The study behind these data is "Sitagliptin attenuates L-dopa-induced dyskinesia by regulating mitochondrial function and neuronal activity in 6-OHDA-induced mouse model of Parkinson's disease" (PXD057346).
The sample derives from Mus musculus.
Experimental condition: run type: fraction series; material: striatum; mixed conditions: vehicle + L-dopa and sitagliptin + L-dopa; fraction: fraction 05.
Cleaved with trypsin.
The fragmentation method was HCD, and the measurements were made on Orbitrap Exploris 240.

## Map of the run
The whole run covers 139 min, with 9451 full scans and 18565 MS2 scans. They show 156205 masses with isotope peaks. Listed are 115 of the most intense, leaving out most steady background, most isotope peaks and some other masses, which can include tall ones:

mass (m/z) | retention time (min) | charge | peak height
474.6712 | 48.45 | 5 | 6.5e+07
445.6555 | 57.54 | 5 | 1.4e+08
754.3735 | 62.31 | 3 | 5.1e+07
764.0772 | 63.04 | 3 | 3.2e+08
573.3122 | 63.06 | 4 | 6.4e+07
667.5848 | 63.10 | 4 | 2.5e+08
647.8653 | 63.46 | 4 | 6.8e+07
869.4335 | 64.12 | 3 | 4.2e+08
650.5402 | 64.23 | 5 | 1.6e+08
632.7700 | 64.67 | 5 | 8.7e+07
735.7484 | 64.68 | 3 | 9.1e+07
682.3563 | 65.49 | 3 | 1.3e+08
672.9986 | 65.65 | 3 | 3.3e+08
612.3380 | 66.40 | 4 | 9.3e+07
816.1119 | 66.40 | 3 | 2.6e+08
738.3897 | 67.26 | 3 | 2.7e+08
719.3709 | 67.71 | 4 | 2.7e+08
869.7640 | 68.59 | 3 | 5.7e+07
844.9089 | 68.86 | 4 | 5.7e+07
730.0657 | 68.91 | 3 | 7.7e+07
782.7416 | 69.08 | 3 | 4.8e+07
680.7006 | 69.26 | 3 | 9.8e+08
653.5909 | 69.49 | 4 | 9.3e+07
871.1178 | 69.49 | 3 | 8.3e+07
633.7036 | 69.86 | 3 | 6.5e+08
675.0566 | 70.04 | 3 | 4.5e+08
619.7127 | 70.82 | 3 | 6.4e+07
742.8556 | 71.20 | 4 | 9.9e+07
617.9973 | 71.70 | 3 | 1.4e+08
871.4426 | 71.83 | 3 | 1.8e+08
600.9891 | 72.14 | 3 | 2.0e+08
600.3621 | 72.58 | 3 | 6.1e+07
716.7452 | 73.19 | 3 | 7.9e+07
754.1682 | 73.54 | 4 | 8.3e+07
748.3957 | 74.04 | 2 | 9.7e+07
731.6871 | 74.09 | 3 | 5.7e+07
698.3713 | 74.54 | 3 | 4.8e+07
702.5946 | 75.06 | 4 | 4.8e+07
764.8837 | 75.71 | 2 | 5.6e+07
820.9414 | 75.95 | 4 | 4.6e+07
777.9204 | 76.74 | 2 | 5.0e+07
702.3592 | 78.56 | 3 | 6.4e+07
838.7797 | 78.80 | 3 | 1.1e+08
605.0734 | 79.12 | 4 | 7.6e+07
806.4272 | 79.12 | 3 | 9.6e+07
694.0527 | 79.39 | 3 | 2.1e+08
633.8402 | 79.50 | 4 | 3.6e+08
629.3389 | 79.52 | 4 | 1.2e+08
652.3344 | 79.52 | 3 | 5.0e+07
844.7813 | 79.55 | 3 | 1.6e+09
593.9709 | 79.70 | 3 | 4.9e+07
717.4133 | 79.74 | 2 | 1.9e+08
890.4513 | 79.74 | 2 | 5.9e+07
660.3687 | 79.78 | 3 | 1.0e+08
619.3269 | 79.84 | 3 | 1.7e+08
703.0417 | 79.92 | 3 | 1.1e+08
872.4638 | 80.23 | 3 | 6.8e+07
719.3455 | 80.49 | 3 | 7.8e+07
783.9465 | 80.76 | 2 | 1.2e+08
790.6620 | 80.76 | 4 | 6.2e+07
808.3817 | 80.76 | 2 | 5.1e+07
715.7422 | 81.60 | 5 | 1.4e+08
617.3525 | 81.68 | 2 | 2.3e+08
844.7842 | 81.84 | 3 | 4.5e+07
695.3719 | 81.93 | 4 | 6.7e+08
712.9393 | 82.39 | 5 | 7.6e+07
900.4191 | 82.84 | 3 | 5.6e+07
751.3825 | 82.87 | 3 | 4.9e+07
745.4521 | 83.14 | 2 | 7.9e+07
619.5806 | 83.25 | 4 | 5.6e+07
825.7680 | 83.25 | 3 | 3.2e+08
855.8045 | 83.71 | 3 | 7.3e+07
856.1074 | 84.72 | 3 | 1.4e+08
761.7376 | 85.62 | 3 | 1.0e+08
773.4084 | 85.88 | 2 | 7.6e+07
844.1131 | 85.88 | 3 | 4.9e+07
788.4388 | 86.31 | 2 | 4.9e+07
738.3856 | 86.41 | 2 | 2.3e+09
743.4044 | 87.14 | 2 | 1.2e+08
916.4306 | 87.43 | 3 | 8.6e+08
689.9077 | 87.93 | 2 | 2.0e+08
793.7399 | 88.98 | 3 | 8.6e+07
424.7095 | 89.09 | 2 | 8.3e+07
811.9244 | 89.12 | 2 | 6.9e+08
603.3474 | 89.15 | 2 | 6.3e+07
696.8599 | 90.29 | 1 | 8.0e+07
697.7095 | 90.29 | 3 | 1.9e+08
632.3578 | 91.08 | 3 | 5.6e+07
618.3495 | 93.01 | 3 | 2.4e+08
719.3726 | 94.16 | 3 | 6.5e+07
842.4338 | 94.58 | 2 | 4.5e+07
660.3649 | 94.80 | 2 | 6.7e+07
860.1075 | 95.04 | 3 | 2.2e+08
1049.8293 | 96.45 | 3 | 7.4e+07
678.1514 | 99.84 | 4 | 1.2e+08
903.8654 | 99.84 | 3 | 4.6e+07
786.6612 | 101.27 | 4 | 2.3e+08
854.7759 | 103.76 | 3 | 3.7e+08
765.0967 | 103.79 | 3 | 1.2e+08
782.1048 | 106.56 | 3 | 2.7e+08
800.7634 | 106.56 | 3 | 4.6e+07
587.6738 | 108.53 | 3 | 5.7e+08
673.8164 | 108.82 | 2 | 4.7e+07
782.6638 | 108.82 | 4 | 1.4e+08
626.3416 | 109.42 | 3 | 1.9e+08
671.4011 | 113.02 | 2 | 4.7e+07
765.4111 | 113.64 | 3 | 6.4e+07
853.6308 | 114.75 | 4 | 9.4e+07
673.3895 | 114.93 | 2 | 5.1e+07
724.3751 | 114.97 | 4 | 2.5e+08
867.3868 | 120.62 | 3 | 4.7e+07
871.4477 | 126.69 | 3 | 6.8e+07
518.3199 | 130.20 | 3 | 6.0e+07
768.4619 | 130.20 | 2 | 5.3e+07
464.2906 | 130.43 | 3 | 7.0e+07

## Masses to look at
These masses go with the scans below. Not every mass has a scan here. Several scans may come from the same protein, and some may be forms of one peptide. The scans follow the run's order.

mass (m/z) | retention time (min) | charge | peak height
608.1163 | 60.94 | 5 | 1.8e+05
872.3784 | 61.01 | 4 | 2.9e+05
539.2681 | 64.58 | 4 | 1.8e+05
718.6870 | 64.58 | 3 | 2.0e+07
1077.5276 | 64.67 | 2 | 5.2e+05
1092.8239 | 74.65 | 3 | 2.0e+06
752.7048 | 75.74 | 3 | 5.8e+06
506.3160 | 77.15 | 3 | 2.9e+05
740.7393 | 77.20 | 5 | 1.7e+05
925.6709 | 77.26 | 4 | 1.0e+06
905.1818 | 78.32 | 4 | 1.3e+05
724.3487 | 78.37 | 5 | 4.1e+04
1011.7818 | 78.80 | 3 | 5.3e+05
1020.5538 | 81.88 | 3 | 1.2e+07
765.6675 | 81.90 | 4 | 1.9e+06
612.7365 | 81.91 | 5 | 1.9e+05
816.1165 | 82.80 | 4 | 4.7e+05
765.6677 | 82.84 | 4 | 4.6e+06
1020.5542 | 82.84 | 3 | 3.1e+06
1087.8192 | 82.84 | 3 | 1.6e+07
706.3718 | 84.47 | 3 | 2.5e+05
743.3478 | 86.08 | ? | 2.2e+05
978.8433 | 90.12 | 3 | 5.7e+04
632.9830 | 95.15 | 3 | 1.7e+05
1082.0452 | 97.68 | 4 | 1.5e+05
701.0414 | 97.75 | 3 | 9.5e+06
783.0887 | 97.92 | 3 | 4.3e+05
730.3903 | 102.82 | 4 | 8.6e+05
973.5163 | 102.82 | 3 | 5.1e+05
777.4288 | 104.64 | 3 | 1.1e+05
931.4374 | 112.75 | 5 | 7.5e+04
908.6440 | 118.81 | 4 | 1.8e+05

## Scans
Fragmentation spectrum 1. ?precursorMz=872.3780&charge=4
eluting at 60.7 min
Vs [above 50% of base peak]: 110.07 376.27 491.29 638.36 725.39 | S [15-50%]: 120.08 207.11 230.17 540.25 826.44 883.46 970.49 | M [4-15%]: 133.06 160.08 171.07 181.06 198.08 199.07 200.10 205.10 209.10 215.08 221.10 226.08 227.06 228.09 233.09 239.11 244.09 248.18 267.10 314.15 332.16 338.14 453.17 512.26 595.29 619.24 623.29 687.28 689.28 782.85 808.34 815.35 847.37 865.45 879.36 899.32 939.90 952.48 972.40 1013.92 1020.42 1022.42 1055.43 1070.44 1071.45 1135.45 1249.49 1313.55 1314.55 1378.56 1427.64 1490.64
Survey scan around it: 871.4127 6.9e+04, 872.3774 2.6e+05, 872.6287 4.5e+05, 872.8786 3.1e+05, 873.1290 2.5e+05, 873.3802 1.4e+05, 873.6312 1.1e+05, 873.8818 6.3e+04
Sequence: MTVAHM[Oxidation]WFDNQIHEADTTEDQSGTSFDK[TMT6plex] (95%)
What each peak is: 110.07 = imm. H, 120.08 = imm. F, 205.10 = a2, 209.10 = internal AH, 215.08 = b2-H2O, 230.17 = cleaved tag, 233.09 = b2, 239.11 = internal HE-CO, 244.09 = internal DQ, 267.10 = internal HE, 314.15 = b3-H2O, 332.16 = b3, 338.14 = internal HEA, 376.27 = y1, 453.17 = internal HEAD, 491.29 = y2, 512.26 = a5, 540.25 = b5, 623.29 = b6-CH4SO, 638.36 = y3, 687.28 = b6, 689.28 = b11(2+), 725.39 = y4, 826.44 = y5, 865.45 = y6-H2O, 883.46 = y6, 952.48 = y7-H2O, 970.49 = y7, 1020.42 = b8, 1022.42 = b17(2+), 1071.45 = b9-CH4SO, 1135.45 = b9, 1249.49 = b10, 1313.55 = b11-CH4SO, 1314.55 = b11-CH4SO 13C, 1490.64 = b12

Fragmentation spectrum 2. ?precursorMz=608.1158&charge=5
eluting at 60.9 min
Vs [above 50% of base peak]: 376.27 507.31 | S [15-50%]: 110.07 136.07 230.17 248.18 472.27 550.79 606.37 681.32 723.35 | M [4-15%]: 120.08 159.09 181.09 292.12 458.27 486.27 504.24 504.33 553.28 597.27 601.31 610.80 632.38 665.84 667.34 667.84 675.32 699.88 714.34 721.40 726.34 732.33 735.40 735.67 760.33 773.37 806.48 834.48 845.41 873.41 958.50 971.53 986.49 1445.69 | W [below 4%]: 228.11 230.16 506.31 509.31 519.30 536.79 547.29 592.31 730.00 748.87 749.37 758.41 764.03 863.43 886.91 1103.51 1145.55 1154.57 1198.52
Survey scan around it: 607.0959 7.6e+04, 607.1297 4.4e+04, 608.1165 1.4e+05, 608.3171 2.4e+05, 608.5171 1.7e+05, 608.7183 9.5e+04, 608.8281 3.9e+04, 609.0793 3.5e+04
Sequence: [TMT6plex]-YQLSIHETEDPNDNRYLLVMK[TMT6plex] (99%)
What each peak is: 110.07 = imm. H, 136.07 = imm. Y, 230.17 = cleaved tag, 376.27 = y1, 486.27 = b6(2+), 507.31 = y2, 547.29 = internal NRYL, 550.79 = b7(2+), 592.31 = b8-H2O(2+), 597.27 = internal PNDNR, 601.31 = b8(2+), 606.37 = y3, 665.84 = b9(2+), 681.32 = b15(3+), 714.34 = b10-H2O(2+), 721.40 = b4, 723.35 = b10(2+), 735.67 = b16(3+), 760.33 = internal PNDNRY, 773.37 = b17(3+), 806.48 = a5, 834.48 = b5, 971.53 = b6, 1445.69 = b10

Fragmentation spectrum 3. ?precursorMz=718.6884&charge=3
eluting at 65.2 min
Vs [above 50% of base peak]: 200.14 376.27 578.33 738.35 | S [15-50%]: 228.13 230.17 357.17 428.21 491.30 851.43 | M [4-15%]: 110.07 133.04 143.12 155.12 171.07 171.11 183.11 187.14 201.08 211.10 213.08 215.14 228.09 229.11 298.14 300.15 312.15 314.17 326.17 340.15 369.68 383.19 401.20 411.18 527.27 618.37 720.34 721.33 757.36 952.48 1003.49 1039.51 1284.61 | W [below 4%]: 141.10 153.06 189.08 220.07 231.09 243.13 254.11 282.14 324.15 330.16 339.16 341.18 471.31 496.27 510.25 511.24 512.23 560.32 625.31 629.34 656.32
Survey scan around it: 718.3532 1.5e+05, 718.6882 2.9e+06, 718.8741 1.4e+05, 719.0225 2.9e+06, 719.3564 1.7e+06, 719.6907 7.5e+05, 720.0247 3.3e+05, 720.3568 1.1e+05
Sequence: NLEAVETLGSTSTIC[Carbamidomethyl]SDK[TMT6plex] (99%)
What each peak is: 133.04 = imm. C(cam), 143.12 = internal AV-CO, 171.07 = internal ST-H2O, 171.11 = internal AV, 187.14 = internal TL-CO, 189.08 = internal ST, 200.14 = a2, 201.08 = internal EA, 211.10 = b2-NH3, 213.08 = internal ET-H2O, 215.14 = internal TL, 228.13 = b2, 229.11 = internal VE, 230.17 = cleaved tag, 231.09 = internal ET, 243.13 = internal LE, 282.14 = internal EAV-H2O, 300.15 = internal EAV, 312.15 = internal VET-H2O, 314.17 = internal LEA, 330.16 = internal VET, 339.16 = b3-H2O, 340.15 = b3-NH3, 357.17 = b3, 369.68 = y4(2+), 376.27 = y1, 401.20 = internal AVET, 411.18 = b4-NH3, 428.21 = b4, 491.30 = y2, 510.25 = b5-NH3, 527.27 = b5, 560.32 = y3-H2O, 578.33 = y3, 656.32 = b6, 720.34 = y4-H2O, 721.33 = y4-NH3, 738.35 = y4, 757.36 = b7, 851.43 = y5, 952.48 = y6, 1039.51 = y7, 1284.61 = y10

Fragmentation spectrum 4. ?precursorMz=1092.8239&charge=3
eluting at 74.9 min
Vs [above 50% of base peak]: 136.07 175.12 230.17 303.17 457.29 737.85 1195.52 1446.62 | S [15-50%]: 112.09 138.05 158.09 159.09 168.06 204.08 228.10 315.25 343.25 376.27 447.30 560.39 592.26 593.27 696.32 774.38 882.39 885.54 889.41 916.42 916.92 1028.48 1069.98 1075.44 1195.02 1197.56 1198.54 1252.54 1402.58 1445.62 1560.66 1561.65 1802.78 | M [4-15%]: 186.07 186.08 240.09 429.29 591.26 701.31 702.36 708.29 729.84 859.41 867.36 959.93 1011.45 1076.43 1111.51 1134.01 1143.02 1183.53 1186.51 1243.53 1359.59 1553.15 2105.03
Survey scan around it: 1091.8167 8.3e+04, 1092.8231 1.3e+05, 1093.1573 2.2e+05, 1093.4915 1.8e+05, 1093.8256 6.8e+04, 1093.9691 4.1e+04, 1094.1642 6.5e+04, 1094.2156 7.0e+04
Sequence: [TMT6plex]-LNW[Oxidation]DDRTVNDLEDSYGQQWTYEQR (40%); or something else (60%)
What each peak is: 112.09 = imm. R-NH3, 136.07 = imm. Y, 158.09 = y1-NH3, 159.09 = imm. W, 175.12 = y1, 230.17 = cleaved tag, 303.17 = y2, 315.25 = a1, 343.25 = b1, 429.29 = a2, 457.29 = b2, 696.32 = y5, 737.85 = b10(2+), 774.38 = b4, 882.39 = y6, 889.41 = b5, 916.42 = b13(2+), 916.92 = b13(2+) 13C, 959.93 = b14(2+), 1028.48 = b6-NH3, 1069.98 = b16(2+), 1134.01 = b17(2+), 1195.52 = y9, 1243.53 = y20-NH3(2+), 1445.62 = y11, 1446.62 = y11 13C, 1560.66 = y12, 1561.65 = y12 13C, 1802.78 = y14

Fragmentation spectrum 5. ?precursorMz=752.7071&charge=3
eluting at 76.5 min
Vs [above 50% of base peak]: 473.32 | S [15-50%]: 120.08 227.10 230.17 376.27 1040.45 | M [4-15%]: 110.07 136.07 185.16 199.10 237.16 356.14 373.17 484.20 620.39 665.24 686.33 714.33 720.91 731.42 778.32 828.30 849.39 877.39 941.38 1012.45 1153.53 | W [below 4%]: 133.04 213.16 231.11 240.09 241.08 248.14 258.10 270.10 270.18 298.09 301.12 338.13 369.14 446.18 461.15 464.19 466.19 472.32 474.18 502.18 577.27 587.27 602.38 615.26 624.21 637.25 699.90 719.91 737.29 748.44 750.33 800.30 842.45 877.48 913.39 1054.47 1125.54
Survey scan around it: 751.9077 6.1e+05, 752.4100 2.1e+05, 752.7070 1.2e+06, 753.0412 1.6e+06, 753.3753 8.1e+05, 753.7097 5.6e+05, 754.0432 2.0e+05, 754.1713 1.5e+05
Sequence: VLGFC[Carbamidomethyl]HYYLPEEQFPK[TMT6plex] (99%)
What each peak is: 110.07 = imm. H, 120.08 = imm. F, 133.04 = imm. C(cam), 136.07 = imm. Y, 185.16 = a2, 199.10 = internal PE-CO, 213.16 = b2, 227.10 = internal PE, 230.17 = cleaved tag, 237.16 = y2(2+), 240.09 = internal EQ-H2O, 258.10 = internal EQ, 270.10 = internal C[Carbamidomethyl]H-CO, 270.18 = b3, 298.09 = internal C[Carbamidomethyl]H, 301.12 = internal HY, 338.13 = internal PEE-H2O, 356.14 = internal PEE, 376.27 = y1, 461.15 = internal C[Carbamidomethyl]HY, 464.19 = internal HYY, 473.32 = y2, 484.20 = internal PEEQ, 502.18 = internal GFC[Carbamidomethyl]H, 577.27 = b5, 602.38 = y3-H2O, 620.39 = y3, 624.21 = internal C[Carbamidomethyl]HYY, 686.33 = a6, 714.33 = b6, 731.42 = y4-NH3, 748.44 = y4, 849.39 = a7, 877.39 = b7, 877.48 = y5, 1012.45 = a8, 1040.45 = b8, 1125.54 = a9, 1153.53 = b9

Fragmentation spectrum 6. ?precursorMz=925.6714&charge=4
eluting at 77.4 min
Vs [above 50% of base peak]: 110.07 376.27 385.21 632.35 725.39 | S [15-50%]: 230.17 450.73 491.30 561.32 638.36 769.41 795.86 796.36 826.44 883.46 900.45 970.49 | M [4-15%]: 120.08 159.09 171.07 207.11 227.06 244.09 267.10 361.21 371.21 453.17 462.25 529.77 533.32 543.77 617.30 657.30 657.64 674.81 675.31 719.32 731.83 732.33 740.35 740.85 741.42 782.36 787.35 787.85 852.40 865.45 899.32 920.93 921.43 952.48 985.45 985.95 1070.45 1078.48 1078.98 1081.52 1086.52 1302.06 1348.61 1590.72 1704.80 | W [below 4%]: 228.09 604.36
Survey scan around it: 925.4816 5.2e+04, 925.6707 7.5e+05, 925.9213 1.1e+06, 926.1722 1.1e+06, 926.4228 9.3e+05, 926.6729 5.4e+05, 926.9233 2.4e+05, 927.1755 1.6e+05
Relative to scan 1, this peptide measures about 213.17 Da heavier. Shared peaks include scan 1's y1, y2, y3, y4, y5, y6 and y7. Shifted by that mass, divided by the ion's charge: that scan's b6 to 900.45, b9 to 1348.61, b11(2+) to 795.86.
Sequence: [TMT6plex]-MTVAHMWFDNQIHEADTTEDQSGTSFDK[TMT6plex] (99%)
What each peak is: 110.07 = imm. H, 120.08 = imm. F, 159.09 = imm. W, 230.17 = cleaved tag, 244.09 = internal DQ, 267.10 = internal HE, 361.21 = b1, 376.27 = y1, 385.21 = b5(2+), 450.73 = b6(2+), 453.17 = internal HEAD, 462.25 = b2, 491.30 = y2, 533.32 = a3, 543.77 = b7(2+), 561.32 = b3, 604.36 = a4, 617.30 = b8(2+), 632.35 = b4, 638.36 = y3, 657.30 = b14(3+), 657.64 = b14(3+) 13C, 674.81 = b9(2+), 675.31 = b9(2+) 13C, 719.32 = b16(3+), 725.39 = y4, 731.83 = b10(2+), 732.33 = b10(2+) 13C, 741.42 = a5, 769.41 = b5, 787.35 = b11-NH3(2+), 787.85 = b11-NH3(2+) 13C, 795.86 = b11(2+), 796.36 = b11(2+) 13C, 826.44 = y5, 852.40 = b12(2+), 865.45 = y6-H2O, 883.46 = y6, 900.45 = b6, 920.93 = b13(2+), 921.43 = b13(2+) 13C, 952.48 = y7-H2O, 970.49 = y7, 985.45 = b14(2+), 985.95 = b14(2+) 13C, 1078.48 = b16(2+), 1078.98 = b16(2+) 13C, 1081.52 = y8-NH3, 1086.52 = b7, 1348.61 = b9, 1590.72 = b11

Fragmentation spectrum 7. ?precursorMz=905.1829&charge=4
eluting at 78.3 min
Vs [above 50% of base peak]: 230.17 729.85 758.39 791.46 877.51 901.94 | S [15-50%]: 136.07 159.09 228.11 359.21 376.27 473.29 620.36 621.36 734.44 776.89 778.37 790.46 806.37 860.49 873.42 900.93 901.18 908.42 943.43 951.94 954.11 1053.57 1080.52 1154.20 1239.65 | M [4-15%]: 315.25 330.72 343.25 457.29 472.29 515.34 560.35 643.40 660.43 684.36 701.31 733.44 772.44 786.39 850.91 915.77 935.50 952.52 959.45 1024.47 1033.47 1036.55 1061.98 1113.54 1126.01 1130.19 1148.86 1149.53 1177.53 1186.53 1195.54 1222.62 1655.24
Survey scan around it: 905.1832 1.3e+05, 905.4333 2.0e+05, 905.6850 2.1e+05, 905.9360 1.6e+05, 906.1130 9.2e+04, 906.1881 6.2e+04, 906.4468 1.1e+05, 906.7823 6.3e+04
Sequence: [TMT6plex]-LNWDDRTVNDLEDSYGQQWTYEQRK[TMT6plex] (99%)
What each peak is: 136.07 = imm. Y, 159.09 = imm. W, 230.17 = cleaved tag, 315.25 = a1, 330.72 = y3(2+), 343.25 = b1, 376.27 = y1, 457.29 = b2, 515.34 = y2-NH3, 643.40 = y3-NH3, 660.43 = y3, 684.36 = y8(2+), 729.85 = b10(2+), 758.39 = b4, 772.44 = y4-NH3, 776.89 = y10(2+), 786.39 = b11(2+), 850.91 = b12(2+), 873.42 = b5, 900.93 = precursor-NH3(4+), 901.18 = precursor-NH3(4+) 13C, 901.94 = y12(2+), 908.42 = b13(2+), 915.77 = y20(3+), 935.50 = y5-NH3, 943.43 = b14-NH3(2+), 951.94 = b14(2+), 952.52 = y5, 954.11 = y21(3+), 959.45 = y13(2+), 1024.47 = b15-H2O(2+), 1033.47 = b15(2+), 1036.55 = y6-NH3, 1053.57 = y6, 1061.98 = b16(2+), 1080.52 = y15(2+), 1113.54 = b7-NH3, 1126.01 = b17(2+), 1186.53 = y17-NH3(2+), 1222.62 = y7-NH3, 1239.65 = y7

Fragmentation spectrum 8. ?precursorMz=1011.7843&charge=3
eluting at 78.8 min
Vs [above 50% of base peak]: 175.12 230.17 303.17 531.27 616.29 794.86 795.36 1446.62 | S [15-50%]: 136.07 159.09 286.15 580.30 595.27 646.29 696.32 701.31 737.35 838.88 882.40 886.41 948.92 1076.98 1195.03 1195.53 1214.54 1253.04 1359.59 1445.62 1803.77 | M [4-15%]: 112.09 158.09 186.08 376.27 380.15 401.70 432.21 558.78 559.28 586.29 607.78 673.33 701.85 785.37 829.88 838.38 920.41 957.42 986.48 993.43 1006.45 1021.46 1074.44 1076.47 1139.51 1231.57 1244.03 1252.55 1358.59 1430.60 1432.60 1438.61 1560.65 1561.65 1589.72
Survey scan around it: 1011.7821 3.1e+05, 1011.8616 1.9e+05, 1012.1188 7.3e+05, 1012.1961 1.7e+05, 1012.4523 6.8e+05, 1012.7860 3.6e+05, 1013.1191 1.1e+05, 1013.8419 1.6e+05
Sequence: [TMT6plex]-WDDRTVNDLEDSYGQQWTYEQR (99%)
What each peak is: 112.09 = imm. R-NH3, 136.07 = imm. Y, 158.09 = y1-NH3, 159.09 = imm. W, 175.12 = y1, 186.08 = internal GQ, 230.17 = cleaved tag, 286.15 = y2-NH3, 303.17 = y2, 401.70 = b4(2+), 432.21 = y3, 531.27 = b2, 558.78 = b7(2+), 559.28 = b7(2+) 13C, 595.27 = y4, 607.78 = b8-NH3(2+), 616.29 = b8(2+), 646.29 = b3, 696.32 = y5, 737.35 = b10(2+), 785.37 = b4-NH3, 794.86 = b11(2+), 795.36 = b11(2+) 13C, 838.38 = b12(2+), 838.88 = b12(2+) 13C, 882.40 = y6, 886.41 = b5-NH3, 993.43 = y7-NH3, 1076.47 = b16(2+), 1076.98 = b16(2+) 13C, 1195.53 = y9, 1214.54 = b8-NH3, 1231.57 = b8, 1358.59 = y10, 1359.59 = y10 13C, 1445.62 = y11, 1446.62 = y11 13C, 1560.65 = y12, 1561.65 = y12 13C

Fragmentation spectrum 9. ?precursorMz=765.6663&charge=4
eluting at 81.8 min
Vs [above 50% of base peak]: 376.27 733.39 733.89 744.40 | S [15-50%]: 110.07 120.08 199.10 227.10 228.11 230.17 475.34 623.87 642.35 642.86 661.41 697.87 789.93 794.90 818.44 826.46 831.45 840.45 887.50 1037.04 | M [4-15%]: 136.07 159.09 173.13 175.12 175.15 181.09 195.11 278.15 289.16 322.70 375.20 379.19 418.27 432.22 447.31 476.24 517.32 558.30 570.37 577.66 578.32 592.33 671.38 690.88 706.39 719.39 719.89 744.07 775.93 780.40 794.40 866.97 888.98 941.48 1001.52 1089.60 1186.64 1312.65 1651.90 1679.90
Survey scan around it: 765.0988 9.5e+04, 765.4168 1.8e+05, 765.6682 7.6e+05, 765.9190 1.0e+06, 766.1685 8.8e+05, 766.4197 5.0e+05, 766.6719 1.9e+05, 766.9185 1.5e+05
Sequence: [TMT6plex]-AQEILARDGPNALTPPPTTPEWVK[TMT6plex] (99%)
What each peak is: 159.09 = imm. W, 230.17 = cleaved tag, 322.70 = y3-NH3(2+), 376.27 = y1, 475.34 = y2, 558.30 = b3, 592.33 = b9(2+), 642.35 = y9(2+), 642.86 = y9(2+) 13C, 661.41 = y3, 671.38 = b4, 690.88 = y10(2+), 697.87 = b11(2+), 733.39 = b12(2+), 733.89 = b12(2+) 13C, 789.93 = b13(2+), 831.45 = b14-H2O(2+), 840.45 = b14(2+), 887.50 = y5, 888.98 = b15(2+), 1089.60 = y7, 1186.64 = y8, 1651.90 = a14, 1679.90 = b14

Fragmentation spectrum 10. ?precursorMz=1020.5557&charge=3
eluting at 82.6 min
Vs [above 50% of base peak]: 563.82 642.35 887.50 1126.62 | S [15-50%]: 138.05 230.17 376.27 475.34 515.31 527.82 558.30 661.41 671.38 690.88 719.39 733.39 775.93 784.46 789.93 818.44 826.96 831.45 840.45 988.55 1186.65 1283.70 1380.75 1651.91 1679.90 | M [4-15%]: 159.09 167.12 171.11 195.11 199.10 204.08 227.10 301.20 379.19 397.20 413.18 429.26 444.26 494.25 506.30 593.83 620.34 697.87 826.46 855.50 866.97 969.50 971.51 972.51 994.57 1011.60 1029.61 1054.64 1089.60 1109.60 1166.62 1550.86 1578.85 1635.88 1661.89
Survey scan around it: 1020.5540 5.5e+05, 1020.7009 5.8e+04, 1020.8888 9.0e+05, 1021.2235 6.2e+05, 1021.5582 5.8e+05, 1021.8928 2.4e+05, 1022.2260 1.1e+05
The same neutral mass as scan 9, at another charge. Recurring here: that scan's y1, y2, y3, y5, y7, y8, y9(2+) and y10(2+).
Sequence: [TMT6plex]-AQEILARDGPNALTPPPTTPEWVK[TMT6plex] (99%)
What each peak is: 159.09 = imm. W, 167.12 = internal PP-CO, 171.11 = internal TP-CO, 195.11 = internal PP, 199.10 = internal TP, 227.10 = internal PE, 230.17 = cleaved tag, 301.20 = b1, 376.27 = y1, 397.20 = internal PPTT, 413.18 = internal PEW, 429.26 = b2, 444.26 = y5(2+), 475.34 = y2, 494.25 = internal PPPTT, 506.30 = b7(2+), 558.30 = b3, 563.82 = b8(2+), 593.83 = y8(2+), 642.35 = y9(2+), 661.41 = y3, 671.38 = b4, 690.88 = y10(2+), 697.87 = b11(2+), 733.39 = b12(2+), 784.46 = b5, 789.93 = b13(2+), 831.45 = b14-H2O(2+), 840.45 = b14(2+), 855.50 = b6, 887.50 = y5, 988.55 = y6, 994.57 = b7-NH3, 1011.60 = b7, 1089.60 = y7, 1109.60 = b8-NH3, 1126.62 = b8, 1166.62 = b9-NH3, 1186.65 = y8, 1283.70 = y9, 1380.75 = y10, 1550.86 = a13, 1578.85 = b13, 1651.91 = a14, 1661.89 = b14-H2O, 1679.90 = b14

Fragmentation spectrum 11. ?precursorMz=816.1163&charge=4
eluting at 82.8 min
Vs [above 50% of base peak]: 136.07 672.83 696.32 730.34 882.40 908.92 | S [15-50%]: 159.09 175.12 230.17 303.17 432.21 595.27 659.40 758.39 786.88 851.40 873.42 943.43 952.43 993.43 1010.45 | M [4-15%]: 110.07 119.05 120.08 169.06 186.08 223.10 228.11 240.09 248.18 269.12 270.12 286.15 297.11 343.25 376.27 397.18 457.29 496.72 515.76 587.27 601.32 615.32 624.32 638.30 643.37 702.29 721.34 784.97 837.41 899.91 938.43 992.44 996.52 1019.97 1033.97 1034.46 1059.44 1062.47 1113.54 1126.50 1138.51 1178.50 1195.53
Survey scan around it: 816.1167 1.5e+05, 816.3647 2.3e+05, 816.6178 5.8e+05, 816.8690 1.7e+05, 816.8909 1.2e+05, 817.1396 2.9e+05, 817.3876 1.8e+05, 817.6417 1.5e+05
Compared with scan 8, this peptide measures about 228.11 Da heavier. The peaks in common include scan 8's y1, y2, y3, y4, y5, y6 and y9. Moved by the same mass, divided by the ion's charge: that scan's b7(2+) to 672.83 (b9(2+) here), b8(2+) to 730.34 (b10(2+) here), b10(2+) to 851.40 (b12(2+) here), b11(2+) to 908.92 (b13(2+) here), b12(2+) to 952.43 (b14(2+) here).
Sequence: [TMT6plex]-LNWDDRTVN[Deamidated]DLEDSYGQQWTYEQR (99%)
What each peak is: 136.07 = imm. Y, 159.09 = imm. W, 175.12 = y1, 186.08 = internal GQ, 230.17 = cleaved tag, 286.15 = y2-NH3, 303.17 = y2, 343.25 = b1, 432.21 = y3, 457.29 = b2, 496.72 = y7-H2O(2+), 595.27 = y4, 615.32 = b8(2+), 643.37 = b3, 672.83 = b9(2+), 696.32 = y5, 721.34 = b10-H2O(2+), 730.34 = b10(2+), 758.39 = b4, 786.88 = b11(2+), 851.40 = b12(2+), 873.42 = b5, 882.40 = y6, 899.91 = b13-H2O(2+), 908.92 = b13(2+), 943.43 = b14-H2O(2+), 952.43 = b14(2+), 992.44 = y7-H2O, 993.43 = y7-NH3, 1010.45 = y7, 1033.97 = b15(2+), 1034.46 = b15(2+) 13C, 1062.47 = b16(2+), 1113.54 = b7-NH3, 1126.50 = b17(2+), 1138.51 = y8, 1178.50 = y9-NH3, 1195.53 = y9

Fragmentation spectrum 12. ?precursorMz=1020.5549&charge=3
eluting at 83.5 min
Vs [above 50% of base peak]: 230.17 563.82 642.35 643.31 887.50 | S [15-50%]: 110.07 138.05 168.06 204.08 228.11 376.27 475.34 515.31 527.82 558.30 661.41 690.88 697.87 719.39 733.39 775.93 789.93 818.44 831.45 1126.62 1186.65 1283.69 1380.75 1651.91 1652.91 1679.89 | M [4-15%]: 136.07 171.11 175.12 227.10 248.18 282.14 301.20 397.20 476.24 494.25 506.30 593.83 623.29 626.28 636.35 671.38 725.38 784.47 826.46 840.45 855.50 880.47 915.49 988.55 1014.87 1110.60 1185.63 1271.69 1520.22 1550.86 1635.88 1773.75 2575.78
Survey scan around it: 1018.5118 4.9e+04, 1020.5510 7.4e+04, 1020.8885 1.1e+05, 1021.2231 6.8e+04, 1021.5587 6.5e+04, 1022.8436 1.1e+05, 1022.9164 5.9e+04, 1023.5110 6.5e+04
Same precursor as scan 10. Recurring here: scan 10's y5, y6, y8, y8(2+), y9, y9(2+), y10 and y10(2+).
Sequence: [TMT6plex]-AQEILARDGPNALTPPPTTPEWVK[TMT6plex] (99%)
What each peak is: 227.10 = internal PE, 230.17 = cleaved tag, 301.20 = b1, 376.27 = y1, 397.20 = internal PPTT, 475.34 = y2, 494.25 = internal PPPTT, 506.30 = b7(2+), 558.30 = b3, 563.82 = b8(2+), 593.83 = y8(2+), 623.29 = internal PPTTPE, 642.35 = y9(2+), 661.41 = y3, 671.38 = b4, 690.88 = y10(2+), 697.87 = b11(2+), 733.39 = b12(2+), 784.47 = b5, 789.93 = b13(2+), 831.45 = b14-H2O(2+), 840.45 = b14(2+), 855.50 = b6, 880.47 = b15-NH3(2+), 887.50 = y5, 988.55 = y6, 1014.87 = precursor-NH3(3+), 1126.62 = b8, 1186.65 = y8, 1283.69 = y9, 1380.75 = y10, 1651.91 = a14, 1652.91 = a14 13C, 1679.89 = b14

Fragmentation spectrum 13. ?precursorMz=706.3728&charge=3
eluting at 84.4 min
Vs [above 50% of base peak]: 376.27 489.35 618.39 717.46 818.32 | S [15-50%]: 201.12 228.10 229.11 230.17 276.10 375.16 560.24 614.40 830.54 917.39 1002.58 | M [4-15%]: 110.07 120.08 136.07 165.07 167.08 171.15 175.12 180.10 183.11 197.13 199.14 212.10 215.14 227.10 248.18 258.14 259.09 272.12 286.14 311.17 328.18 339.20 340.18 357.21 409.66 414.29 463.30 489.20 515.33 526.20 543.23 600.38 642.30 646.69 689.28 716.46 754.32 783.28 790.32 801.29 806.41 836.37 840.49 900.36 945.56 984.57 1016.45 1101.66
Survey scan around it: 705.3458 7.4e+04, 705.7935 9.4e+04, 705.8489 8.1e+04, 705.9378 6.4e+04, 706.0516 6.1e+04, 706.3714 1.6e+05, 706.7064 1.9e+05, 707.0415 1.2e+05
Sequence: M[Oxidation]QVNAEEVVVGDLVEIK[TMT6plex] (99%)
What each peak is: 171.15 = internal VV-CO, 199.14 = internal VV, 201.12 = internal EV-CO, 212.10 = b2-CH4SO, 229.11 = internal EV, 230.17 = cleaved tag, 259.09 = internal EE, 272.12 = internal VGD, 276.10 = b2, 286.14 = internal GDL, 311.17 = b3-CH4SO, 328.18 = internal EVV, 375.16 = b3, 376.27 = y1, 489.20 = b4, 489.35 = y2, 560.24 = b5, 600.38 = y3-H2O, 618.39 = y3, 689.28 = b6, 717.46 = y4, 754.32 = b7-CH4SO, 790.32 = a7, 801.29 = b7-NH3, 818.32 = b7, 830.54 = y5, 900.36 = b8-NH3, 917.39 = b8, 945.56 = y6, 984.57 = y7-H2O, 1002.58 = y7, 1016.45 = b9, 1101.66 = y8

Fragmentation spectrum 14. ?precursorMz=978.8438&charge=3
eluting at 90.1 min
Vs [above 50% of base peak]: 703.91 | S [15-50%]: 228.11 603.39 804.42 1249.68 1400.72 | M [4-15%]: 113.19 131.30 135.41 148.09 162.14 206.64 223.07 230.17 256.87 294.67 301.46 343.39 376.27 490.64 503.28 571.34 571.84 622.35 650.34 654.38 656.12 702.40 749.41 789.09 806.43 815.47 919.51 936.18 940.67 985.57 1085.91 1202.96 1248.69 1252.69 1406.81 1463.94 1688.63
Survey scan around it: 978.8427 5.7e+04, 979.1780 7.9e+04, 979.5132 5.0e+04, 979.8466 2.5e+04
Sequence: [TMT6plex]-LC[Carbamidomethyl]FVGLM[Oxidation]SM[Oxidation]IDPPRAAVPDAVGK[TMT6plex] (90%)
What each peak is: 230.17 = cleaved tag, 376.27 = y1, 503.28 = b2, 603.39 = y4, 622.35 = a3, 650.34 = b3, 703.91 = y12(2+), 749.41 = b4, 806.43 = b5, 815.47 = y6, 919.51 = b6, 985.57 = y8, 1406.81 = y12

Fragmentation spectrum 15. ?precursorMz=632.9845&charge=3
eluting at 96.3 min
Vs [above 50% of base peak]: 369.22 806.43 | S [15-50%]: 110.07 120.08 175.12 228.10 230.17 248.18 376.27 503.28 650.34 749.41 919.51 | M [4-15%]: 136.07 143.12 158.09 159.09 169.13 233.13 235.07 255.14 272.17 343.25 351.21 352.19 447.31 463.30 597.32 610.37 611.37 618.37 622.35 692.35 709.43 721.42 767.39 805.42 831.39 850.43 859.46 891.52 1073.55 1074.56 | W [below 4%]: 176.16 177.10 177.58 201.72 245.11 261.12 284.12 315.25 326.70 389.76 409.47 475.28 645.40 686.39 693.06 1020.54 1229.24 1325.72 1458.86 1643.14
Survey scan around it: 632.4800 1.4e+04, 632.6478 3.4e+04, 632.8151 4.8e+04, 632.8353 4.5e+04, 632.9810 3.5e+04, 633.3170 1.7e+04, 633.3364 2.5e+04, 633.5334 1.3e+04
Compared with scan 14, the neutral mass is about 1037.58 Da lighter. Recurring here: scan 14's b2, b3, b4, b5 and b6.
Sequence: [TMT6plex]-LC[Carbamidomethyl]FVGLM[Oxidation]SM[Oxidation]IDPPR (99%)
What each peak is: 120.08 = imm. F, 158.09 = y1-NH3, 175.12 = y1, 230.17 = cleaved tag, 233.13 = internal LM[Oxidation]-CO, 235.07 = internal M[Oxidation]S, 255.14 = y2-NH3, 261.12 = internal LM[Oxidation], 272.17 = y2, 315.25 = a1, 343.25 = b1, 351.21 = y3-H2O, 352.19 = y3-NH3, 369.22 = y3, 475.28 = a2, 503.28 = b2, 597.32 = y5, 622.35 = a3, 650.34 = b3, 721.42 = a4, 749.41 = b4, 767.39 = y7-CH4SO, 806.43 = b5, 831.39 = y7, 891.52 = a6, 919.51 = b6

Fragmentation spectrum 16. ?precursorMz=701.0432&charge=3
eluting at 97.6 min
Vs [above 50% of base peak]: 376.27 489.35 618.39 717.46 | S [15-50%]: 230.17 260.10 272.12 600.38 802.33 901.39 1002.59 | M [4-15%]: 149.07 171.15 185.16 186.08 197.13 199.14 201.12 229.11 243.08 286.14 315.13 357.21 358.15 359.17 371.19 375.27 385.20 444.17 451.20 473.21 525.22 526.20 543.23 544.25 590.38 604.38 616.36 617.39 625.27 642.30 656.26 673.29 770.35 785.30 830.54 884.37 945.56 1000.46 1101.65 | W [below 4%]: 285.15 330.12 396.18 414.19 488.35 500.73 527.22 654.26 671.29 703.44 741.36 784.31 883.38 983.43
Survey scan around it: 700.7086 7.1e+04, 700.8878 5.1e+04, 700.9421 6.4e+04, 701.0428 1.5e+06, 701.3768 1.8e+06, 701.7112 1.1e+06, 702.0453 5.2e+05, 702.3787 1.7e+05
Relative to scan 13, the neutral mass is about 15.99 Da lighter. Shared peaks include scan 13's y1, y2, y3, y4, y5, y6, y7 and y8. Shifted by that mass: that scan's b2 to 260.10, b3 to 359.17, b4 to 473.21, b5 to 544.25, b6 to 673.29.
Sequence: MQVNAEEVVVGDLVEIK[TMT6plex] (99%)
What each peak is: 171.15 = internal VV-CO, 186.08 = internal NA, 199.14 = internal VV, 201.12 = internal EV-CO, 229.11 = internal EV, 230.17 = cleaved tag, 243.08 = b2-NH3, 260.10 = b2, 272.12 = internal VGD, 285.15 = internal VNA, 286.14 = internal GDL, 315.13 = internal NAE, 330.12 = internal AEE, 358.15 = internal EEV, 359.17 = b3, 371.19 = internal VVGD, 376.27 = y1, 385.20 = internal VGDL, 414.19 = internal VNAE, 444.17 = internal NAEE, 473.21 = b4, 489.35 = y2, 527.22 = b5-NH3, 544.25 = b5, 600.38 = y3-H2O, 618.39 = y3, 656.26 = b6-NH3, 673.29 = b6, 717.46 = y4, 784.31 = b7-H2O, 785.30 = b7-NH3, 802.33 = b7, 830.54 = y5, 883.38 = b8-H2O, 884.37 = b8-NH3, 901.39 = b8, 945.56 = y6, 983.43 = b9-NH3, 1000.46 = b9, 1002.59 = y7, 1101.65 = y8

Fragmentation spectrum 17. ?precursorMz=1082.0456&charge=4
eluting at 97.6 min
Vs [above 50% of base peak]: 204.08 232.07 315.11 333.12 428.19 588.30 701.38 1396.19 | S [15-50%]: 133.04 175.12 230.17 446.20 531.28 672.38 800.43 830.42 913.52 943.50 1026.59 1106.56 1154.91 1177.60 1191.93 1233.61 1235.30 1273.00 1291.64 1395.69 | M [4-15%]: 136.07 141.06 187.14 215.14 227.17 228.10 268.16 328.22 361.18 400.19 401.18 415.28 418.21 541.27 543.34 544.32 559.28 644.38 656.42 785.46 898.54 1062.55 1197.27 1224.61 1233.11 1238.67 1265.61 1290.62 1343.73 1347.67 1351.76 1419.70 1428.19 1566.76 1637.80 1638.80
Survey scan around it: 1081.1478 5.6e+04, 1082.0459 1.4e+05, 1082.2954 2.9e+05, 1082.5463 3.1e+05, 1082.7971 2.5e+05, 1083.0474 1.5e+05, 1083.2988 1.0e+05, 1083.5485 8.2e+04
Sequence: C[Carbamidomethyl]ATILLQGK[TMT6plex]EQPLDEEM[Oxidation]K[TMT6plex]EAFQNAYLELGGLGER (95%)
What each peak is: 133.04 = a1, 136.07 = imm. Y, 175.12 = y1, 187.14 = internal TI-CO, 204.08 = a2, 215.14 = internal TI, 227.17 = internal IL, 230.17 = cleaved tag, 232.07 = b2, 315.11 = b3-H2O, 328.22 = internal TIL, 333.12 = b3, 361.18 = y3, 415.28 = internal GK[TMT6plex], 418.21 = a4, 428.19 = b4-H2O, 446.20 = b4, 531.28 = y5, 541.27 = b5-H2O, 543.34 = internal QGK[TMT6plex], 544.32 = internal GK[TMT6plex]E, 559.28 = b5, 588.30 = y6, 656.42 = internal LQGK[TMT6plex], 672.38 = internal QGK[TMT6plex]E, 701.38 = y7, 830.42 = y8, 943.50 = y9, 1062.55 = y17(2+), 1106.56 = y10, 1177.60 = y11, 1291.64 = y12, 1343.73 = b10, 1419.70 = y13, 1566.76 = y14, 1637.80 = y15, 1638.80 = y15 13C

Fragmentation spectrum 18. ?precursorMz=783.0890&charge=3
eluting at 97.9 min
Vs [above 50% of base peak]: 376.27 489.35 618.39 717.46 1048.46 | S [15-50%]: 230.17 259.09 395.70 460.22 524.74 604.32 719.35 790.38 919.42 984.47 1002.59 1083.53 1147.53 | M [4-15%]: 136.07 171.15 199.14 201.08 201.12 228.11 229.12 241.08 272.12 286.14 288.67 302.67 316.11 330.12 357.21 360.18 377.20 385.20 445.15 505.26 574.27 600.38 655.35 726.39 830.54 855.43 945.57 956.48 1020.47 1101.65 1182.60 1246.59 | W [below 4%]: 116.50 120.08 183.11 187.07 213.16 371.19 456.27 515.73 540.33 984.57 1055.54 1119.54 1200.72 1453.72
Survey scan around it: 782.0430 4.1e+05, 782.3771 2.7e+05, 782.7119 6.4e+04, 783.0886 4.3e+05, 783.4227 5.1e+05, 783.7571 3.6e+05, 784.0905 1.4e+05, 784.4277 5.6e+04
Relative to scan 13, this peptide measures about 230.15 Da heavier. Recurring here: that scan's y1, y2, y3, y4, y5, y6, y7 and y8. Shifted by that mass: scan 13's b4 to 719.35, b5 to 790.38, b6 to 919.42, b7 to 1048.46, b8 to 1147.53.
Sequence: [TMT6plex]-M[Oxidation]QVN[Deamidated]AEEVVVGDLVEIK[TMT6plex] (99%)
What each peak is: 171.15 = internal VV-CO, 187.07 = internal N[Deamidated]A, 199.14 = internal VV, 201.08 = internal AE, 201.12 = internal EV-CO, 213.16 = internal LV, 229.12 = internal EV, 230.17 = cleaved tag, 241.08 = internal EE-H2O, 259.09 = internal EE, 272.12 = internal VGD, 286.14 = internal VN[Deamidated]A, 316.11 = internal N[Deamidated]AE, 330.12 = internal AEE, 371.19 = internal VVGD, 376.27 = y1, 377.20 = b1, 385.20 = internal VGDL, 445.15 = internal N[Deamidated]AEE, 489.35 = y2, 505.26 = b2, 540.33 = b3-CH4SO, 600.38 = y3-H2O, 604.32 = b3, 618.39 = y3, 655.35 = b4-CH4SO, 717.46 = y4, 719.35 = b4, 726.39 = b5-CH4SO, 790.38 = b5, 830.54 = y5, 855.43 = b6-CH4SO, 919.42 = b6, 945.57 = y6, 984.47 = b7-CH4SO, 1002.59 = y7, 1020.47 = a7, 1048.46 = b7, 1083.53 = b8-CH4SO, 1101.65 = y8, 1119.54 = a8, 1147.53 = b8, 1182.60 = b9-CH4SO, 1200.72 = y9, 1246.59 = b9

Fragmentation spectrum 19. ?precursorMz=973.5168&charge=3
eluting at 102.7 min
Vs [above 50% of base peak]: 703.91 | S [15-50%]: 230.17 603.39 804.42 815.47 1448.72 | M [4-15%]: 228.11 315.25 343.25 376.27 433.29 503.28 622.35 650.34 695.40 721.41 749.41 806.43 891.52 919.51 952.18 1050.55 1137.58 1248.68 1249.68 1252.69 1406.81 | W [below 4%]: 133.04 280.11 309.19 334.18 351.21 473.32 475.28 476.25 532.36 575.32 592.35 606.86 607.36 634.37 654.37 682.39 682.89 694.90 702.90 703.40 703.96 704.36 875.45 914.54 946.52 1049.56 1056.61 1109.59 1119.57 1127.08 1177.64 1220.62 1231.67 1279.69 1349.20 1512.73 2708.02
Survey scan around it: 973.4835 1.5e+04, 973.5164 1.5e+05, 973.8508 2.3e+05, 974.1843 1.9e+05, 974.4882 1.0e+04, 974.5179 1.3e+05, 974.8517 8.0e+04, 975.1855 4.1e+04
Compared with scan 14, the neutral mass is about 15.98 Da lighter. The peaks in common include that scan's b4, b5, b6, y1, y4, y6, y12 and y12(2+).
Sequence: [TMT6plex]-LC[Carbamidomethyl]FVGLMSM[Oxidation]IDPPRAAVPDAVGK[TMT6plex] (99%)
What each peak is: 133.04 = imm. C(cam), 230.17 = cleaved tag, 315.25 = a1, 343.25 = b1, 351.21 = internal PPR, 376.27 = y1, 433.29 = y2, 475.28 = a2, 503.28 = b2, 532.36 = y3, 592.35 = internal PPRAAV, 603.39 = y4, 606.86 = y10(2+), 607.36 = y10(2+) 13C, 622.35 = a3, 650.34 = b3, 694.90 = y12-H2O(2+), 695.40 = y12-NH3(2+), 703.91 = y12(2+), 721.41 = a4, 749.41 = b4, 806.43 = b5, 815.47 = y6, 891.52 = a6, 914.54 = y7, 919.51 = b6, 952.18 = precursor-CH4SO(3+), 1050.55 = b7, 1056.61 = y9, 1109.59 = a8, 1119.57 = b8-H2O, 1137.58 = b8, 1220.62 = b9-CH4SO, 1406.81 = y12, 1448.72 = b11-CH4SO, 1512.73 = b11

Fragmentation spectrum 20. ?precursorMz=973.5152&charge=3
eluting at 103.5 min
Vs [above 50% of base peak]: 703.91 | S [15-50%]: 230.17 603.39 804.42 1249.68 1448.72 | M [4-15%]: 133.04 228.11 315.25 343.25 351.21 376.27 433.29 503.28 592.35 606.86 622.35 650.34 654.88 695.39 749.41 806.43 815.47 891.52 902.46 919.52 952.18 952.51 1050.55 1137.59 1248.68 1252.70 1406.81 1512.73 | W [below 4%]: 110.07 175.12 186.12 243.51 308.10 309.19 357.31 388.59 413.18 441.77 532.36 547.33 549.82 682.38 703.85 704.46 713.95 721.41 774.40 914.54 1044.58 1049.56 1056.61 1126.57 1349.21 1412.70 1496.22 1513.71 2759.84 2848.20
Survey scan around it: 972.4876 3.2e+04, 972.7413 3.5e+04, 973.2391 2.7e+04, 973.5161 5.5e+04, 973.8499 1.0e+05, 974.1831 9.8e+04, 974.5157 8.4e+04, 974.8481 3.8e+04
Same precursor as scan 19. Recurring here: scan 19's y3, y4, y6, y7, y9, y10(2+), y12 and y12(2+).
Sequence: [TMT6plex]-LC[Carbamidomethyl]FVGLMSM[Oxidation]IDPPRAAVPDAVGK[TMT6plex] (99%)
What each peak is: 133.04 = imm. C(cam), 230.17 = cleaved tag, 308.10 = internal C[Carbamidomethyl]F, 315.25 = a1, 343.25 = b1, 351.21 = internal PPR, 376.27 = y1, 433.29 = y2, 503.28 = b2, 532.36 = y3, 592.35 = internal PPRAAV, 603.39 = y4, 606.86 = y10(2+), 622.35 = a3, 650.34 = b3, 695.39 = y12-NH3(2+), 703.91 = y12(2+), 721.41 = a4, 749.41 = b4, 806.43 = b5, 815.47 = y6, 891.52 = a6, 914.54 = y7, 919.52 = b6, 952.18 = precursor-CH4SO(3+), 952.51 = precursor-CH4SO(3+) 13C, 1050.55 = b7, 1056.61 = y9, 1137.59 = b8, 1406.81 = y12, 1448.72 = b11-CH4SO, 1512.73 = b11

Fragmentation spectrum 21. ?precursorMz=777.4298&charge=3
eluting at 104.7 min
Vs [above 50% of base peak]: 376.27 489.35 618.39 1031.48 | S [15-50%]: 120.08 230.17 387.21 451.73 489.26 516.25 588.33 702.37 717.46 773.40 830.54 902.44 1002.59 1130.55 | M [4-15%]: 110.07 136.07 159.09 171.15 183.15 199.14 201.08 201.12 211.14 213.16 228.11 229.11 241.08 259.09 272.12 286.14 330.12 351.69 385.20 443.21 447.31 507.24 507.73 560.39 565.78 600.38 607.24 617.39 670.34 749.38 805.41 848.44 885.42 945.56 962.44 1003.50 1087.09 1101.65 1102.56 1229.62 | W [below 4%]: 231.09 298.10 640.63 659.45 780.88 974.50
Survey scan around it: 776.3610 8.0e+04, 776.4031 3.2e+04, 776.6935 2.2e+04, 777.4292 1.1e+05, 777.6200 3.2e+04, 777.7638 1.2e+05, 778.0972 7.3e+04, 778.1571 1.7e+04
Compared with scan 16, the neutral mass is about 229.16 Da heavier. Shared peaks include scan 16's y1, y2, y3, y4, y5, y6, y7 and y8. Shifted by that mass: that scan's b2 to 489.26, b3 to 588.33, b4 to 702.37, b5 to 773.40, b6 to 902.44.
Sequence: [TMT6plex]-MQVNAEEVVVGDLVEIK[TMT6plex] (99%)
What each peak is: 171.15 = internal VV-CO, 199.14 = internal VV, 201.08 = internal AE, 201.12 = internal EV-CO, 213.16 = internal LV, 229.11 = internal EV, 230.17 = cleaved tag, 231.09 = internal EE-CO, 241.08 = internal EE-H2O, 259.09 = internal EE, 272.12 = internal VGD, 286.14 = internal GDL, 330.12 = internal AEE, 376.27 = y1, 385.20 = internal VGDL, 489.26 = b2, 489.35 = y2, 588.33 = b3, 600.38 = y3-H2O, 618.39 = y3, 702.37 = b4, 717.46 = y4, 773.40 = b5, 830.54 = y5, 885.42 = b6-NH3, 902.44 = b6, 945.56 = y6, 1002.59 = y7, 1003.50 = a7, 1031.48 = b7, 1101.65 = y8, 1102.56 = a8, 1130.55 = b8, 1229.62 = b9

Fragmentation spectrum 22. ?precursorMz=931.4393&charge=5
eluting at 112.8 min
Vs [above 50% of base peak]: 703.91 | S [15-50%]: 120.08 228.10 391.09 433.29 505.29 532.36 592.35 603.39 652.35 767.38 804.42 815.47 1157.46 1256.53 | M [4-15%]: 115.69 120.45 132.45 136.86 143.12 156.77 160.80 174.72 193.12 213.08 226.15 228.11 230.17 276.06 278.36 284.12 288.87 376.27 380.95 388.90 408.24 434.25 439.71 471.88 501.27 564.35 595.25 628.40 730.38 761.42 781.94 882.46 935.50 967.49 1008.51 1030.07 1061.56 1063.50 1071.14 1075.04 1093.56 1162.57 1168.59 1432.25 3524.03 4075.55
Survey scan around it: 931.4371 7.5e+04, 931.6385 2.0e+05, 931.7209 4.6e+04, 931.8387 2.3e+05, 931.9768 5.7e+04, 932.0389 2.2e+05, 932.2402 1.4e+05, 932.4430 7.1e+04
Compared with scan 14, the neutral mass is about 1718.65 Da heavier. Shared peaks include that scan's y1, y4, y6 and y12(2+).
Sequence: [TMT6plex]-GFAFDC[Carbamidomethyl]DDVNFTTDNLC[Carbamidomethyl]FVGLM[Oxidation]SM[Oxidation]IDPPRAAVPDAVGK[TMT6plex] (90%)
What each peak is: 120.08 = imm. F, 213.08 = internal DP, 230.17 = cleaved tag, 276.06 = internal DC[Carbamidomethyl], 284.12 = internal PDA, 376.27 = y1, 391.09 = internal DC[Carbamidomethyl]D, 408.24 = y6(2+), 433.29 = y2, 434.25 = b2, 505.29 = b3, 532.36 = y3, 592.35 = internal PPRAAV, 603.39 = y4, 652.35 = b4, 703.91 = y12(2+), 761.42 = y13(2+), 767.38 = b5, 815.47 = y6, 1008.51 = y17(2+), 1061.56 = y19-CH4SO(2+), 1093.56 = y19(2+), 1157.46 = b8, 1256.53 = b9

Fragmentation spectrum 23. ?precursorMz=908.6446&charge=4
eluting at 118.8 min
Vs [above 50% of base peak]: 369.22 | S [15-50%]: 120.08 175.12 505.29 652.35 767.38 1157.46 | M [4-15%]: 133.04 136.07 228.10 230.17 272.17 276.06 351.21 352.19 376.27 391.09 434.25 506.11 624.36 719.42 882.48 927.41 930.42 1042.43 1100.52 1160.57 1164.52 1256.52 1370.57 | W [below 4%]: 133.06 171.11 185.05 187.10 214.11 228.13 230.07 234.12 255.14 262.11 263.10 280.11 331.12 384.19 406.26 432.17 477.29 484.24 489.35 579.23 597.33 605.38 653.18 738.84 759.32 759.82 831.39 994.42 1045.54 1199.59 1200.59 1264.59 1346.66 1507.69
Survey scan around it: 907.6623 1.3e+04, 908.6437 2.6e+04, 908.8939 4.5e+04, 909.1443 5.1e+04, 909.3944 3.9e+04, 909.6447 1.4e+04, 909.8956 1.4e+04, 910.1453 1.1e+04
Compared with scan 22, this peptide measures about 1021.61 Da lighter. Shared peaks include that scan's b2, b3, b4, b5, b8 and b9.
Sequence: [TMT6plex]-GFAFDC[Carbamidomethyl]DDVNFTTDNLC[Carbamidomethyl]FVGLM[Dioxidation]SM[Oxidation]IDPPR (90%)
What each peak is: 120.08 = imm. F, 133.04 = imm. C(cam), 171.11 = internal GL, 175.12 = y1, 214.11 = internal VN, 228.13 = internal NL, 230.07 = internal DN, 230.17 = cleaved tag, 234.12 = internal NF-CO, 255.14 = y2-NH3, 262.11 = internal NF, 263.10 = internal FD, 272.17 = y2, 276.06 = internal DC[Carbamidomethyl], 331.12 = internal TDN, 351.21 = y3-H2O, 352.19 = y3-NH3, 369.22 = y3, 391.09 = internal DC[Carbamidomethyl]D, 406.26 = a2, 432.17 = internal TTDN, 434.25 = b2, 477.29 = a3, 484.24 = y4, 505.29 = b3, 506.11 = internal DC[Carbamidomethyl]DD, 597.33 = y5, 624.36 = a4, 652.35 = b4, 767.38 = b5, 831.39 = y7, 927.41 = b6, 930.42 = y8-CH4SO, 994.42 = y8, 1042.43 = b7, 1100.52 = y10-CH4SO, 1157.46 = b8, 1164.52 = y10, 1199.59 = y11-CH4SO, 1200.59 = y11-CH4SO 13C, 1256.52 = b9, 1346.66 = y12-CH4SO, 1370.57 = b10

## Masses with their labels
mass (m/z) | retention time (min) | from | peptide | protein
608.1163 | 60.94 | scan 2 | [TMT6plex]-YQLSIHETEDPNDNRYLLVMK[TMT6plex] | Atp1a3
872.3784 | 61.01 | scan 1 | MTVAHM[Oxidation]WFDNQIHEADTTEDQSGTSFDK[TMT6plex] | Atp1a3
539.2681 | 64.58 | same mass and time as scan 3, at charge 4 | NLEAVETLGSTSTIC[Carbamidomethyl]SDK[TMT6plex] | Atp1a3 (or a close relative)
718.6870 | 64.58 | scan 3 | NLEAVETLGSTSTIC[Carbamidomethyl]SDK[TMT6plex] | Atp1a3 (or a close relative)
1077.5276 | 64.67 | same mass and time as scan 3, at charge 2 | NLEAVETLGSTSTIC[Carbamidomethyl]SDK[TMT6plex] | Atp1a3 (or a close relative)
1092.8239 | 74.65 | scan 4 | [TMT6plex]-LNW[Oxidation]DDRTVNDLEDSYGQQWTYEQR (only a guess) | Atp1a3, if the peptide is right
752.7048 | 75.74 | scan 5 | VLGFC[Carbamidomethyl]HYYLPEEQFPK[TMT6plex] | Atp1a3
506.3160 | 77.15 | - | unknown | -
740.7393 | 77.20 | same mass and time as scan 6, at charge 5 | [TMT6plex]-MTVAHMWFDNQIHEADTTEDQSGTSFDK[TMT6plex] | Atp1a3
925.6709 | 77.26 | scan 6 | [TMT6plex]-MTVAHMWFDNQIHEADTTEDQSGTSFDK[TMT6plex] | Atp1a3
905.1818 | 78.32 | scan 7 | [TMT6plex]-LNWDDRTVNDLEDSYGQQWTYEQRK[TMT6plex] | Atp1a3
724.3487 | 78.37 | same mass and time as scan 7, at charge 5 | [TMT6plex]-LNWDDRTVNDLEDSYGQQWTYEQRK[TMT6plex] | Atp1a3
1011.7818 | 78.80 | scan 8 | [TMT6plex]-WDDRTVNDLEDSYGQQWTYEQR | Atp1a3
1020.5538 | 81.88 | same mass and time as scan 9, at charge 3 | [TMT6plex]-AQEILARDGPNALTPPPTTPEWVK[TMT6plex] | Atp1a3
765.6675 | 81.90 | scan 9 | [TMT6plex]-AQEILARDGPNALTPPPTTPEWVK[TMT6plex] | Atp1a3
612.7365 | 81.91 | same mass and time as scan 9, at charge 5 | [TMT6plex]-AQEILARDGPNALTPPPTTPEWVK[TMT6plex] | Atp1a3
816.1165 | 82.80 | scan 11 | [TMT6plex]-LNWDDRTVN[Deamidated]DLEDSYGQQWTYEQR | Atp1a3
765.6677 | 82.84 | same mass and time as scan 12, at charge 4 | [TMT6plex]-AQEILARDGPNALTPPPTTPEWVK[TMT6plex] | Atp1a3
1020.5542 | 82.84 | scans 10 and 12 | [TMT6plex]-AQEILARDGPNALTPPPTTPEWVK[TMT6plex] | Atp1a3
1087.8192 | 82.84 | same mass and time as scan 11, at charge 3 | [TMT6plex]-LNWDDRTVN[Deamidated]DLEDSYGQQWTYEQR | Atp1a3
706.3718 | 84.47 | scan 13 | M[Oxidation]QVNAEEVVVGDLVEIK[TMT6plex] | Atp1a3
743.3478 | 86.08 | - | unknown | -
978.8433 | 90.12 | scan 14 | [TMT6plex]-LC[Carbamidomethyl]FVGLM[Oxidation]SM[Oxidation]IDPPRAAVPDAVGK[TMT6plex] | Atp1a3 (or a close relative)
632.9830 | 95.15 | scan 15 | [TMT6plex]-LC[Carbamidomethyl]FVGLM[Oxidation]SM[Oxidation]IDPPR | Atp1a3 (or a close relative)
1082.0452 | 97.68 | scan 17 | C[Carbamidomethyl]ATILLQGK[TMT6plex]EQPLDEEM[Oxidation]K[TMT6plex]EAFQNAYLELGGLGER | Atp1a3
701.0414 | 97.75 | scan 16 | MQVNAEEVVVGDLVEIK[TMT6plex] | Atp1a3
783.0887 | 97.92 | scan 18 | [TMT6plex]-M[Oxidation]QVN[Deamidated]AEEVVVGDLVEIK[TMT6plex] | Atp1a3
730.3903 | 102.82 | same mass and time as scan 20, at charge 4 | [TMT6plex]-LC[Carbamidomethyl]FVGLMSM[Oxidation]IDPPRAAVPDAVGK[TMT6plex] | Atp1a3 (or a close relative)
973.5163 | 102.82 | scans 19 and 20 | [TMT6plex]-LC[Carbamidomethyl]FVGLMSM[Oxidation]IDPPRAAVPDAVGK[TMT6plex] | Atp1a3 (or a close relative)
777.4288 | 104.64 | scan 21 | [TMT6plex]-MQVNAEEVVVGDLVEIK[TMT6plex] | Atp1a3
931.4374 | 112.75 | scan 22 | [TMT6plex]-GFAFDC[Carbamidomethyl]DDVNFTTDNLC[Carbamidomethyl]FVGLM[Oxidation]SM[Oxidation]IDPPRAAVPDAVGK[TMT6plex] | Atp1a3
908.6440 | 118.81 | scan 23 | [TMT6plex]-GFAFDC[Carbamidomethyl]DDVNFTTDNLC[Carbamidomethyl]FVGLM[Dioxidation]SM[Oxidation]IDPPR | Atp1a3

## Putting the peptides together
- Scans 1, 2, 3, 5, 6, 7, 8, 9, 10, 11, 12, 13, 14, 15, 16, 17, 18, 19, 20, 21, 22 and 23: 14 peptides of Sodium/potassium-transporting ATPase subunit alpha-3 (Atp1a3, Q6PIC6). These scans cover residues 58-81, 168-184, 350-367, 376-403, 478-498, 508-595 and 878-902 of its 1013 residues. 3 of the peptides could also come from a close relative. Scan 4 may belong here too.